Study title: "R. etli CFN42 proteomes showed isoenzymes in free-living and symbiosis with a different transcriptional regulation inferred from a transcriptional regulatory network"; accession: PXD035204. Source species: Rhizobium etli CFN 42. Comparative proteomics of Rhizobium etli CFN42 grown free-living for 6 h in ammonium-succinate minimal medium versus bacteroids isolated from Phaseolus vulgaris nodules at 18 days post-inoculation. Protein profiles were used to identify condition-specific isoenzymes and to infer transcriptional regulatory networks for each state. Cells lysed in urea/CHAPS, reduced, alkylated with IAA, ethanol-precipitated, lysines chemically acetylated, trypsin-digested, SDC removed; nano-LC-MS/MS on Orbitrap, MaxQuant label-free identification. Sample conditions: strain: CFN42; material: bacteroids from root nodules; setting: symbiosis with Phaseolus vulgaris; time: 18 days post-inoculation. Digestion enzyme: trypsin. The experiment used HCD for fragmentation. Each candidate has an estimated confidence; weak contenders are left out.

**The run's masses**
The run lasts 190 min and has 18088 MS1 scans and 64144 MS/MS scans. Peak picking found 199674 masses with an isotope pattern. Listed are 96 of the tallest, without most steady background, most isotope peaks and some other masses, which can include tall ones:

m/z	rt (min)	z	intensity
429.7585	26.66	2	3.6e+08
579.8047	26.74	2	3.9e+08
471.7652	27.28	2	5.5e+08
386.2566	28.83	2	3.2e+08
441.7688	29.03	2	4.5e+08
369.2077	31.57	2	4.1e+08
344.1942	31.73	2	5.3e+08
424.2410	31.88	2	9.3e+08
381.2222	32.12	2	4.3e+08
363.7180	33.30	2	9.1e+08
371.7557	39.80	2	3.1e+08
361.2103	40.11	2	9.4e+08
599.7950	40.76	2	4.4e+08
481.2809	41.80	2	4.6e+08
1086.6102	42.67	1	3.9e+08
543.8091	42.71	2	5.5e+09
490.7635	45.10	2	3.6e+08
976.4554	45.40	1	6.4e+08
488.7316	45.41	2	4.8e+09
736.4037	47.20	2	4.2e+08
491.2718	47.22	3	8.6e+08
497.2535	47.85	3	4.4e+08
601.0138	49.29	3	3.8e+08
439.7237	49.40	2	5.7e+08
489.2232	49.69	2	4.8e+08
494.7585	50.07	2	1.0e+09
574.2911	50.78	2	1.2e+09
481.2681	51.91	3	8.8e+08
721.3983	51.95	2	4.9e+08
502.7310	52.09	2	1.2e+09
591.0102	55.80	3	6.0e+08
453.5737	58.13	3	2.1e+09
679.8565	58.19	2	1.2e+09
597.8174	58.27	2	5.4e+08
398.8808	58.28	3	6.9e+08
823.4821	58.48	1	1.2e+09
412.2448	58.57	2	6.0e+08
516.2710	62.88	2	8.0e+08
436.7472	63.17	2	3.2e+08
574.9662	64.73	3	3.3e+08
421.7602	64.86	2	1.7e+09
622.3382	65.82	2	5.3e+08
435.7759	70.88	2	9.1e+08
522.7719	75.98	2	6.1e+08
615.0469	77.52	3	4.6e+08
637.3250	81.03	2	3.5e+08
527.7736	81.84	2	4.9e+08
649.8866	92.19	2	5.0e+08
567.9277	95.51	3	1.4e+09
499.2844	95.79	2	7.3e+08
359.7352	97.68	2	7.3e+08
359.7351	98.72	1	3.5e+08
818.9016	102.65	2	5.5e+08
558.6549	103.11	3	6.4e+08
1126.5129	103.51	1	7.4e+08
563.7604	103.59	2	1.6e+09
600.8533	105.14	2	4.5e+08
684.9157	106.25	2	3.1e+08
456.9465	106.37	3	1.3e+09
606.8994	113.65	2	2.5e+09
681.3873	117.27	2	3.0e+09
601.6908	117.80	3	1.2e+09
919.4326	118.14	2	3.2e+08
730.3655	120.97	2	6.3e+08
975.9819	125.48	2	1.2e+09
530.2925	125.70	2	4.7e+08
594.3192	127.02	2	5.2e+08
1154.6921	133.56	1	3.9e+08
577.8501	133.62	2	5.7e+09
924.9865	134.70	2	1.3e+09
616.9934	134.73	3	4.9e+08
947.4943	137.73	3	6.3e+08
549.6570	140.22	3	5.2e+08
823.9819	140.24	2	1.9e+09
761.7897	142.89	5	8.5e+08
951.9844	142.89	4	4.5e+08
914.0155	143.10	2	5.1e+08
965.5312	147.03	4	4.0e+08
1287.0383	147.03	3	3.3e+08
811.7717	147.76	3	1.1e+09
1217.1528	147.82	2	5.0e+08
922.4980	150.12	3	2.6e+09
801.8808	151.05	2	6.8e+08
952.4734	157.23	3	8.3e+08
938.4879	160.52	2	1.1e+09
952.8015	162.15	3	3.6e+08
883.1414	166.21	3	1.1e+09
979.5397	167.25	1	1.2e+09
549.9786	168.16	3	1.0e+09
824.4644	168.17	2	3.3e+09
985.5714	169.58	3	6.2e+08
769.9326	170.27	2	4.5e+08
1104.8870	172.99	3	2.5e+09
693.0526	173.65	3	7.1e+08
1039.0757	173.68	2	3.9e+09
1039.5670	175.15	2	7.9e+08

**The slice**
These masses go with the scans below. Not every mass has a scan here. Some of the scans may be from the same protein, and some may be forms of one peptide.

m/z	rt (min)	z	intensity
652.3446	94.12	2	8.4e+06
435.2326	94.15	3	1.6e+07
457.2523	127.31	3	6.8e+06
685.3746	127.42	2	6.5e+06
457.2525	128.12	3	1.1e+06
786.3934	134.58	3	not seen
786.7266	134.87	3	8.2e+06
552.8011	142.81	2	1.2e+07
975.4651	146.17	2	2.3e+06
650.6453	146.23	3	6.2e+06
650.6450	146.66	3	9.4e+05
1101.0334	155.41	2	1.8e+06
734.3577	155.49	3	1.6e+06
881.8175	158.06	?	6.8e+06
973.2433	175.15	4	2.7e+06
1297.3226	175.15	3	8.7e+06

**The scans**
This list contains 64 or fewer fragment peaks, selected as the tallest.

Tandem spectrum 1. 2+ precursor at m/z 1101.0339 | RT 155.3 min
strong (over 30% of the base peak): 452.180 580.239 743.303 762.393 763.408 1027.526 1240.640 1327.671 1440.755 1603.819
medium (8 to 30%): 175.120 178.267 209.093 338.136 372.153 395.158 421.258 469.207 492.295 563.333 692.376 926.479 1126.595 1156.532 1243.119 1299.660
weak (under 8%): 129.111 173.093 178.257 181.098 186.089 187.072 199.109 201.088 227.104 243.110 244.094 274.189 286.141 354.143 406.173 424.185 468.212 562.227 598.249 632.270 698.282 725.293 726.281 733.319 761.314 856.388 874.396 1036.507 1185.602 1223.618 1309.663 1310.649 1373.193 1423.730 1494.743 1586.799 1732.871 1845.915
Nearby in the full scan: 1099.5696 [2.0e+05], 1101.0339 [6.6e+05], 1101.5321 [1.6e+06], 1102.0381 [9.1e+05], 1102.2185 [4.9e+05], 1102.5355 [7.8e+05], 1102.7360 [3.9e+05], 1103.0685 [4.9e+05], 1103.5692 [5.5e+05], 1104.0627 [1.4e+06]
Best hit: EPEGGQYLSNVTYAEAAFVR
Estimated confidence: 99%
Next best: none in contention
Peaks accounted for: 173.093 = internal AE-28 | 175.120 = y1 | 186.089 = internal GQ | 187.072 = internal EG | 199.109 = a2 | 201.088 = internal AE | 209.093 = b2-18 | 227.104 = b2 | 243.110 = internal GGQ | 244.094 = internal EGG | 274.189 = y2 | 338.136 = b3-18 | 372.153 = internal EGGQ | 395.158 = b4-18 | 406.173 = internal GGQY | 421.258 = y3 | 452.180 = b5-18 | 469.207 = internal PEGGQ | 492.295 = y4 | 563.333 = y5 | 580.239 = b6-18 | 598.249 = b6 | 632.270 = internal PEGGQY | 692.376 = y6 | 733.319 = a7 | 743.303 = b7-18 | 761.314 = b7 | 763.408 = y7 | 856.388 = b8-18 | 874.396 = b8 | 926.479 = y8 | 1027.526 = y9 | 1036.507 = y19(2+) | 1126.595 = y10 | 1156.532 = b11-18 | 1223.618 = y11-17 | 1240.640 = y11 | 1309.663 = y12-18 | 1310.649 = y12-17 | 1327.671 = y12 | 1423.730 = y13-17 | 1440.755 = y13 | 1586.799 = y14-17 | 1603.819 = y14 | 1845.915 = y17

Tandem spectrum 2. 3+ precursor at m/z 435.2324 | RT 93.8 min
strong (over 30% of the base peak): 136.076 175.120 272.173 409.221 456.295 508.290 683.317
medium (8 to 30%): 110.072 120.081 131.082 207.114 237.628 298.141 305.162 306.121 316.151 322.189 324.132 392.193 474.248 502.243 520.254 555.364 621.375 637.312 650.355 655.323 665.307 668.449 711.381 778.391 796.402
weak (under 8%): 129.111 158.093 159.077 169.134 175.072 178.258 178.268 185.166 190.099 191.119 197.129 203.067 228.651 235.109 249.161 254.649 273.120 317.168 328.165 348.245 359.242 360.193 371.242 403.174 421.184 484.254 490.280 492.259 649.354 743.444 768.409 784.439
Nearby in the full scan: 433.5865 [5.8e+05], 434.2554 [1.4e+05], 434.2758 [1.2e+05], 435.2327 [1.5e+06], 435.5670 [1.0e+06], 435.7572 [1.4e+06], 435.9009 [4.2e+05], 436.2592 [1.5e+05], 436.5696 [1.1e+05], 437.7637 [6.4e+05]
Best hit: EGHPVYLVSFR
Estimated confidence: 99%
Next best: none in contention
Peaks accounted for: 110.072 = immonium H | 120.081 = immonium F | 136.076 = immonium Y | 158.093 = y1-17 | 159.077 = a2 | 169.134 = internal PV-28 | 175.120 = y1 | 197.129 = internal PV | 207.114 = internal SF-28 | 235.109 = internal SF | 254.649 = y4(2+) | 305.162 = y2-17 | 306.121 = b3-18 | 322.189 = y2 | 324.132 = b3 | 360.193 = internal PVY | 392.193 = y3-17 | 403.174 = b4-18 | 409.221 = y3 | 421.184 = b4 | 490.280 = y4-18 | 492.259 = a5 | 502.243 = b5-18 | 508.290 = y4 | 520.254 = b5 | 621.375 = y5 | 655.323 = a6 | 665.307 = b6-18 | 683.317 = b6 | 768.409 = a7 | 778.391 = b7-18 | 784.439 = y6 | 796.402 = b7
Likely co-fragmented peptide: DSLVPLAR/2 at m/z 435.76, with 203.067 = b2 | 316.151 = b3 | 359.242 = y3 | 456.295 = y4 | 555.364 = y5 | 668.449 = y6

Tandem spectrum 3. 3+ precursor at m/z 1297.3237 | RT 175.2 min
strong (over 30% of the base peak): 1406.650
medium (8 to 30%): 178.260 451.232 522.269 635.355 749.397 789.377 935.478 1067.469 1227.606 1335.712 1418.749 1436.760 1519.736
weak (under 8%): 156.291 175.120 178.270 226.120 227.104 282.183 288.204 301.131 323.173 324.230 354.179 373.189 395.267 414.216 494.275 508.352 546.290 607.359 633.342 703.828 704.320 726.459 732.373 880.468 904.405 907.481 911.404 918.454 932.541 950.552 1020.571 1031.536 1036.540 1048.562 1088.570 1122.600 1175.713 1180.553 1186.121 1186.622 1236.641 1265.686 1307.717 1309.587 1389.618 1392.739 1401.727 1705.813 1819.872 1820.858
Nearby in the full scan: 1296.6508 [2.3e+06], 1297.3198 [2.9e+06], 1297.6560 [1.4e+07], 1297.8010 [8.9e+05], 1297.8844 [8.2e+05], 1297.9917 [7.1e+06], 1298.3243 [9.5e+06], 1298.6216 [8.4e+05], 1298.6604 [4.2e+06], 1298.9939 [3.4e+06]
Best hit: APIIIFASHGDNVTPPQQALNWIPEIYDNEEEIR
Estimated confidence: 99%
Next best: none in contention
Peaks accounted for: 175.120 = y1 | 226.120 = internal PQ | 227.104 = internal PE | 282.183 = b3 | 288.204 = y2 | 301.131 = internal NW | 323.173 = internal PPQ | 324.230 = internal PII | 354.179 = internal PQQ | 395.267 = b4 | 414.216 = internal LNW | 451.232 = internal PPQQ | 508.352 = b5 | 522.269 = internal PPQQA | 546.290 = y4 | 635.355 = internal PPQQAL | 703.828 = y11(2+) | 726.459 = b7 | 789.377 = y6 | 904.405 = y7 | 932.541 = b9-18 | 935.478 = b18-17(2+) | 950.552 = b9 | 1067.469 = y8 | 1122.600 = b11 | 1180.553 = y9 | 1186.121 = b22(2+) | 1186.622 = b22(2+)+i | 1227.606 = y20(2+) | 1236.641 = b12 | 1307.717 = a13 | 1309.587 = y10 | 1335.712 = b13 | 1389.618 = y11-17 | 1406.650 = y11 | 1418.749 = b14-18 | 1436.760 = b14 | 1519.736 = y12 | 1705.813 = y13 | 1819.872 = y14

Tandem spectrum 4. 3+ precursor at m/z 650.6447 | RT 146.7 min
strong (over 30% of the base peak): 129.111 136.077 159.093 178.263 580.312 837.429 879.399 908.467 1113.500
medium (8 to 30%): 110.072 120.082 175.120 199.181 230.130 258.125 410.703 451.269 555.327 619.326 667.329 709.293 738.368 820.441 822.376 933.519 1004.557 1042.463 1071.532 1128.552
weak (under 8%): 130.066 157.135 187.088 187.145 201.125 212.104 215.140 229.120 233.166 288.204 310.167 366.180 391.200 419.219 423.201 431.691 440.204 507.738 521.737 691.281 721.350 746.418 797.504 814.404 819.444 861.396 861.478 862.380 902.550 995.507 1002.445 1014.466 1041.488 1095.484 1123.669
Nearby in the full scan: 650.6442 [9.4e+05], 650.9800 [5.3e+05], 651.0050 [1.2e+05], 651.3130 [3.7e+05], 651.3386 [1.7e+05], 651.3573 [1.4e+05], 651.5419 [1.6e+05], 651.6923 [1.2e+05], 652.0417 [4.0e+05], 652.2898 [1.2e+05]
Best hit: EVHGN[Deamidated]GNLGYAWAEYLR
Estimated confidence: 75%
Next best: EVHGNGN[Deamidated]LGYAWAEYLR 20%
The doubt is over which residue is modified.
Peaks accounted for under the best match: 110.072 = immonium H | 136.077 = immonium Y | 159.093 = immonium W | 175.120 = y1 | 201.125 = a2 | 212.104 = b4(2+) | 229.120 = b2 | 230.130 = internal AW-28 | 258.125 = internal AW | 288.204 = y2 | 366.180 = b3 | 410.703 = y6-17(2+) | 419.219 = y6(2+) | 423.201 = b4 | 431.691 = b9-17(2+) | 440.204 = b9(2+) | 451.269 = y3 | 521.737 = b10(2+) | 580.312 = y4 | 691.281 = b7-18 | 709.293 = b7 | 822.376 = b8 | 837.429 = y6 | 862.380 = b9-17 | 879.399 = b9 | 908.467 = y7 | 1014.466 = a10 | 1042.463 = b10 | 1071.532 = y8 | 1095.484 = b11-18 | 1113.500 = b11 | 1128.552 = y9

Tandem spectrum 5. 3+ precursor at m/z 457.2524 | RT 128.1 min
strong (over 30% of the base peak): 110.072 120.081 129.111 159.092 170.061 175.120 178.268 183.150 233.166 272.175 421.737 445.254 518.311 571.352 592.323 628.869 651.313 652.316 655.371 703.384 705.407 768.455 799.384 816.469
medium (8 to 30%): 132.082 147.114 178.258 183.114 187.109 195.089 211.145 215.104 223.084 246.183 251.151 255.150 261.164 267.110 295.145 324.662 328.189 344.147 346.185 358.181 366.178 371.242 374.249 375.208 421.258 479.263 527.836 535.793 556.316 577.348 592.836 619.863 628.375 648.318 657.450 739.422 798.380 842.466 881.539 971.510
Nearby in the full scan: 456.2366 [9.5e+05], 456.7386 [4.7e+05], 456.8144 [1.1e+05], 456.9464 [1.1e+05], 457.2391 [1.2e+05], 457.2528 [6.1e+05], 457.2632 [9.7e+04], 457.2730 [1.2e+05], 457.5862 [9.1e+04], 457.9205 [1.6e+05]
Best hit: WIVEHLFVGNR
Estimated confidence: 99%
Next best: none in contention
Peaks accounted for: 110.072 = immonium H | 120.081 = immonium F | 159.092 = immonium W | 175.120 = y1 | 272.175 = a2 | 346.185 = y3 | 366.178 = internal VEH | 371.242 = a3 | 421.737 = y7(2+) | 445.254 = y4 | 479.263 = internal IVEH | 535.793 = y9(2+) | 592.323 = y5 | 705.407 = y6 | 842.466 = y7 | 971.510 = y8

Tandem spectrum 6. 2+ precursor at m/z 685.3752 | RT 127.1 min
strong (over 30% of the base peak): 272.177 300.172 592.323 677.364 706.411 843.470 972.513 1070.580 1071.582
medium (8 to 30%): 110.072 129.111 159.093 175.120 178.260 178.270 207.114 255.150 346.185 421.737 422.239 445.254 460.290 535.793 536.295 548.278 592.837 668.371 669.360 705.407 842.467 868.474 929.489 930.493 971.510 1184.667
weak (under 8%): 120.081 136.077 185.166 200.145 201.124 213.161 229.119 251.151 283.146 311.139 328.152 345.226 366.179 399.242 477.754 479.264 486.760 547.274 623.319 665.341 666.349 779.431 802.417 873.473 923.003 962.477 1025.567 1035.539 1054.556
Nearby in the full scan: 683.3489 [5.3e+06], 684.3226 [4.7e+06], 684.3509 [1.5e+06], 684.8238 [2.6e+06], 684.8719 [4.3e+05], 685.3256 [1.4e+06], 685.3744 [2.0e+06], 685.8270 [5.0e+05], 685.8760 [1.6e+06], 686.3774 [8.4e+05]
The same neutral mass as scan 5, at another charge. The peaks in common include scan 5's y3, y4, y5, y6, y7, y7(2+), y8 and y9(2+).
Best hit: WIVEHLFVGNR
Estimated confidence: 99%
Next best: none in contention
Peaks accounted for: 110.072 = immonium H | 120.081 = immonium F | 159.093 = immonium W | 175.120 = y1 | 272.177 = a2 | 300.172 = b2 | 346.185 = y3 | 366.179 = internal VEH | 399.242 = b3 | 421.737 = y7(2+) | 445.254 = y4 | 479.264 = internal IVEH | 535.793 = y9(2+) | 592.323 = y5 | 665.341 = b5 | 705.407 = y6 | 842.467 = y7 | 971.510 = y8 | 1070.580 = y9

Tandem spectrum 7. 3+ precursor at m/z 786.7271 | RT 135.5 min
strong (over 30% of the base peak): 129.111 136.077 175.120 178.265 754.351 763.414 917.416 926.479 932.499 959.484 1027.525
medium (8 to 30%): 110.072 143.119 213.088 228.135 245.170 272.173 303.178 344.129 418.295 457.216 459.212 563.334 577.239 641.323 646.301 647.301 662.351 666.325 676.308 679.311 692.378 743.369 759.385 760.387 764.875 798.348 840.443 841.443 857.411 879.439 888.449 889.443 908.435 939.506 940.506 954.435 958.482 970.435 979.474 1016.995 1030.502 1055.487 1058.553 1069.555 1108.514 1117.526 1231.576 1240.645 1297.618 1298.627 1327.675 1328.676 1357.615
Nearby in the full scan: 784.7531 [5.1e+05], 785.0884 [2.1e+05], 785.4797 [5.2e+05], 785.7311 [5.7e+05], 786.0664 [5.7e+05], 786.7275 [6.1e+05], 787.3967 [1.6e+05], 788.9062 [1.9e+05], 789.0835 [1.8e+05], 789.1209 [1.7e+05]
Best hit: REPEGGQYLSNVTYAEAAFVR selected as M+1
Estimated confidence: 99%
Next best: none in contention
Peaks accounted for: 136.077 = immonium Y | 175.120 = y1 | 459.212 = b8(2+) | 563.334 = y5 | 692.378 = y6 | 754.351 = b7 | 763.414 = y7 | 917.416 = b8 | 926.479 = y8 | 979.474 = y18-17(2+) | 1027.525 = y9 | 1030.502 = b9 | 1117.526 = b10 | 1231.576 = b11 | 1240.645 = y11 | 1327.675 = y12 | 1328.676 = y12+i

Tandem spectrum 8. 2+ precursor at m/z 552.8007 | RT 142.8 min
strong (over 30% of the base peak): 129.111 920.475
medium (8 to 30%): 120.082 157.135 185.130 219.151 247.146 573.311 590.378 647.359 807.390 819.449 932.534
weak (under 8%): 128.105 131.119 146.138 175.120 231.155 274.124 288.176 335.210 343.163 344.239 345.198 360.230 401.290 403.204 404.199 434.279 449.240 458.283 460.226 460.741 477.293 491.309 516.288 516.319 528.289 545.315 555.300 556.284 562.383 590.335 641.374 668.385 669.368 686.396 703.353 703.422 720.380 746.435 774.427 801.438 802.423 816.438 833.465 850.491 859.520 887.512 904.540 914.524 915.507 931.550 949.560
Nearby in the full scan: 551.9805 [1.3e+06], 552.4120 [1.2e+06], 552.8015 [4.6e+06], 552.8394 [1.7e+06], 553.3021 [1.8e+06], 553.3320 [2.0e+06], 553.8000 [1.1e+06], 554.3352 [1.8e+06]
Best hit: AILC[Carbamidomethyl]MDLLR
Estimated confidence: 99%
Next best: none in contention
Peaks accounted for: 157.135 = a2 | 175.120 = y1 | 185.130 = b2 | 401.290 = y3 | 404.199 = y6(2+) | 460.741 = y7(2+) | 516.319 = y4 | 647.359 = y5 | 807.390 = y6 | 920.475 = y7

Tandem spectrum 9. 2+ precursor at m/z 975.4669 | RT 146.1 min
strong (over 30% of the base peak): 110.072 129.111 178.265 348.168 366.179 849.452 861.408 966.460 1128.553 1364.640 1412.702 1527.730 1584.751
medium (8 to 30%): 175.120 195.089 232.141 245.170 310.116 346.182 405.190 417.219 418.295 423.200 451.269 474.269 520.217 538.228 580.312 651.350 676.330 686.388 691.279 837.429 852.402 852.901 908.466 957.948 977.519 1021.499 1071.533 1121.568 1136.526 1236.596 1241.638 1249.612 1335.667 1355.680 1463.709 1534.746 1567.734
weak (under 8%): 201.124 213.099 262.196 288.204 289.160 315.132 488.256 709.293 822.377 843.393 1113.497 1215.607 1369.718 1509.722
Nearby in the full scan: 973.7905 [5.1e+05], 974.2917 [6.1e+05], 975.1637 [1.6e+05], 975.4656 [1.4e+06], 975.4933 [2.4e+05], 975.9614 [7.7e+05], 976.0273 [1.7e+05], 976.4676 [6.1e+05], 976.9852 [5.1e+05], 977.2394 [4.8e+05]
Best hit: EVHGN[Deamidated]GNLGYAWAEYLR
Estimated confidence: 99%
Next best: none in contention
Peaks accounted for: 110.072 = immonium H | 175.120 = y1 | 195.089 = internal HG | 201.124 = a2 | 288.204 = y2 | 310.116 = internal HGN[Deamidated] | 348.168 = b3-18 | 366.179 = b3 | 405.190 = b4-18 | 423.200 = b4 | 451.269 = y3 | 520.217 = b5-18 | 538.228 = b5 | 580.312 = y4 | 651.350 = y5 | 691.279 = b7-18 | 709.293 = b7 | 822.377 = b8 | 837.429 = y6 | 852.402 = y15-18(2+) | 852.901 = y15-17(2+) | 861.408 = y15(2+) | 908.466 = y7 | 966.460 = precursor-18(2+) | 1071.533 = y8 | 1113.497 = b11 | 1128.553 = y9 | 1241.638 = y10 | 1355.680 = y11 | 1412.702 = y12 | 1509.722 = y13-18 | 1527.730 = y13 | 1567.734 = y14-17 | 1584.751 = y14

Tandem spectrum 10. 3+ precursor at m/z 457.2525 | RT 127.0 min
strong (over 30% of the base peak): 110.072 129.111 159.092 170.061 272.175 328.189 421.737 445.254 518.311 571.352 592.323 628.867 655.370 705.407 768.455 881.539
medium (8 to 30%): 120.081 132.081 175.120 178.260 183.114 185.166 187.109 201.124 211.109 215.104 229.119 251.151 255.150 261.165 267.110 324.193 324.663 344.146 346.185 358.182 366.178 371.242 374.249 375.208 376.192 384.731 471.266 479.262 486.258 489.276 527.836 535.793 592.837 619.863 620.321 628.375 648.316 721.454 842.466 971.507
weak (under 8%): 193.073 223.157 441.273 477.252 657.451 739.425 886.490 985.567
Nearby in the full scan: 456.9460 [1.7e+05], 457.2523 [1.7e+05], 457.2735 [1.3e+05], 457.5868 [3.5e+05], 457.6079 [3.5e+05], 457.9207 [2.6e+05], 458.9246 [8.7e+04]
The same neutral mass as scan 6, in a different charge state and at about the same time. Shared peaks include that scan's y3, y4, y5, y6, y7, y7(2+), y8 and y9(2+).
Best hit: WIVEHLFVGNR
Estimated confidence: 99%
Next best: none in contention
Peaks accounted for: 110.072 = immonium H | 120.081 = immonium F | 159.092 = immonium W | 175.120 = y1 | 272.175 = a2 | 346.185 = y3 | 366.178 = internal VEH | 371.242 = a3 | 421.737 = y7(2+) | 445.254 = y4 | 477.252 = y8-18(2+) | 479.262 = internal IVEH | 486.258 = y8(2+) | 535.793 = y9(2+) | 592.323 = y5 | 705.407 = y6 | 842.466 = y7 | 971.507 = y8

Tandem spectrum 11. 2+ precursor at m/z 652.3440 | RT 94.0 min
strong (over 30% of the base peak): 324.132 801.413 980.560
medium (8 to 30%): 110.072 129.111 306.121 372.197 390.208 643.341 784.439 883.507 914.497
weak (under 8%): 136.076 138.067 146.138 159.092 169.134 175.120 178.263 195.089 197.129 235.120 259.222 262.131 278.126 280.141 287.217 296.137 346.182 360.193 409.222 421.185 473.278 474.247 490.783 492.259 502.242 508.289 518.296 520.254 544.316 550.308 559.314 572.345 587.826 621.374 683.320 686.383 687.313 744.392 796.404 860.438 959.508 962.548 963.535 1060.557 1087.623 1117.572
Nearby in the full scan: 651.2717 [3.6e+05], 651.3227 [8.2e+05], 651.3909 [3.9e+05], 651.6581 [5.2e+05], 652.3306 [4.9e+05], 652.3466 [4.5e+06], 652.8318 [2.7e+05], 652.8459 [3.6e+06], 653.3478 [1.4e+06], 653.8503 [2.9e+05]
The same neutral mass as scan 2, in a different charge state and at about the same time. Recurring here: that scan's b5, b6, b7, y1, y3, y4, y5 and y6.
Best hit: EGHPVYLVSFR
Estimated confidence: 99%
Next best: none in contention
Peaks accounted for: 110.072 = immonium H | 136.076 = immonium Y | 169.134 = internal PV-28 | 175.120 = y1 | 195.089 = internal GH | 197.129 = internal PV | 235.120 = internal HP | 296.137 = a3 | 306.121 = b3-18 | 324.132 = b3 | 360.193 = internal PVY | 409.222 = y3 | 421.185 = b4 | 473.278 = internal PVYL | 490.783 = y8(2+) | 492.259 = a5 | 502.242 = b5-18 | 508.289 = y4 | 520.254 = b5 | 550.308 = y9-18(2+) | 559.314 = y9(2+) | 572.345 = internal PVYLV | 587.826 = y10(2+) | 621.374 = y5 | 643.341 = precursor-18(2+) | 683.320 = b6 | 784.439 = y6 | 796.404 = b7 | 883.507 = y7 | 962.548 = y8-18 | 963.535 = y8-17 | 980.560 = y8

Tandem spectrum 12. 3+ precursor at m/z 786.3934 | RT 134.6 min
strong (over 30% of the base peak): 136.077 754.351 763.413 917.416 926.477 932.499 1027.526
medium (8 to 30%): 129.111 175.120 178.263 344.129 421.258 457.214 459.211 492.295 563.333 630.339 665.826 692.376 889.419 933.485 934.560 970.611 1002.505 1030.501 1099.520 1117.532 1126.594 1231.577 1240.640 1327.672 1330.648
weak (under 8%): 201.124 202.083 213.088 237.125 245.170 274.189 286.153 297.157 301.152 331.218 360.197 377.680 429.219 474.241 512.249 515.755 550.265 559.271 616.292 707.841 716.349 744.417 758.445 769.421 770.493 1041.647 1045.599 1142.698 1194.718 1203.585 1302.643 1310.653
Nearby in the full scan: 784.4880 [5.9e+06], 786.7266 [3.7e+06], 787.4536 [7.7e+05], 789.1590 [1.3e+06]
Compared with scan 1, the neutral mass is about 156.11 Da heavier. Shared peaks include that scan's y5, y6, y7, y8, y9, y10, y11 and y12. Shifted by that mass: that scan's b6 to 754.351 (b7 here), b7 to 917.416 (b8 here), b8 to 1030.501 (b9 here).
Best hit: REPEGGQYLSNVTYAEAAFVR
Estimated confidence: 99%
Next best: none in contention
Peaks accounted for: 136.077 = immonium Y | 175.120 = y1 | 201.124 = internal LS | 202.083 = internal SN | 274.189 = y2 | 286.153 = b2 | 301.152 = internal SNV | 377.680 = b7(2+) | 421.258 = y3 | 459.211 = b8(2+) | 492.295 = y4 | 512.249 = b4 | 515.755 = b9(2+) | 550.265 = b10-18(2+) | 559.271 = b10(2+) | 563.333 = y5 | 616.292 = b11(2+) | 665.826 = b12(2+) | 692.376 = y6 | 707.841 = b13-17(2+) | 716.349 = b13(2+) | 754.351 = b7 | 763.413 = y7 | 889.419 = a8 | 917.416 = b8 | 926.477 = y8 | 1002.505 = a9 | 1027.526 = y9 | 1030.501 = b9 | 1099.520 = b10-18 | 1117.532 = b10 | 1126.594 = y10 | 1203.585 = a11 | 1231.577 = b11 | 1240.640 = y11 | 1302.643 = a12 | 1310.653 = y12-17 | 1327.672 = y12 | 1330.648 = b12

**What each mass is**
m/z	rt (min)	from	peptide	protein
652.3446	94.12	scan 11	EGHPVYLVSFR	Hypothetical conserved protein (Q8KL08)
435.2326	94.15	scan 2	EGHPVYLVSFR	Hypothetical conserved protein (Q8KL08)
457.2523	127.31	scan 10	WIVEHLFVGNR	Hypothetical conserved protein (Q8KL08)
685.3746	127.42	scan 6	WIVEHLFVGNR	Hypothetical conserved protein (Q8KL08)
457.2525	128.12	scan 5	WIVEHLFVGNR	Hypothetical conserved protein (Q8KL08)
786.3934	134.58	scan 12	REPEGGQYLSNVTYAEAAFVR	Hypothetical conserved protein (Q8KL08)
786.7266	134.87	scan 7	REPEGGQYLSNVTYAEAAFVR selected as M+1	Hypothetical conserved protein (Q8KL08)
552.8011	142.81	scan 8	AILC[Carbamidomethyl]MDLLR	Hypothetical conserved protein (Q8KL08)
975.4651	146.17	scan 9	EVHGN[Deamidated]GNLGYAWAEYLR	Hypothetical conserved protein (Q8KL08)
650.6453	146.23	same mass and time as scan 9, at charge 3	EVHGN[Deamidated]GNLGYAWAEYLR	Hypothetical conserved protein (Q8KL08)
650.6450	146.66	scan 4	EVHGN[Deamidated]GNLGYAWAEYLR (site uncertain)	Hypothetical conserved protein (Q8KL08)
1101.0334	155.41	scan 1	EPEGGQYLSNVTYAEAAFVR	Hypothetical conserved protein (Q8KL08)
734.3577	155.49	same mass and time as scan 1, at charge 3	EPEGGQYLSNVTYAEAAFVR	Hypothetical conserved protein (Q8KL08)
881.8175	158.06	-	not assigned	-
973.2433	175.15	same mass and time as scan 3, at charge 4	APIIIFASHGDNVTPPQQALNWIPEIYDNEEEIR	Hypothetical conserved protein (Q8KL08)
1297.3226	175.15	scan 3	APIIIFASHGDNVTPPQQALNWIPEIYDNEEEIR	Hypothetical conserved protein (Q8KL08)

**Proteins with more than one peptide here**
- Scans 1, 2, 3, 4, 5, 6, 7, 8, 9, 10, 11 and 12: 7 peptides of Hypothetical conserved protein (RHE_PD00079, Q8KL08). These scans cover residues 82-98, 104-112, 197-228, 365-375 and 397-430 of its 796 residues.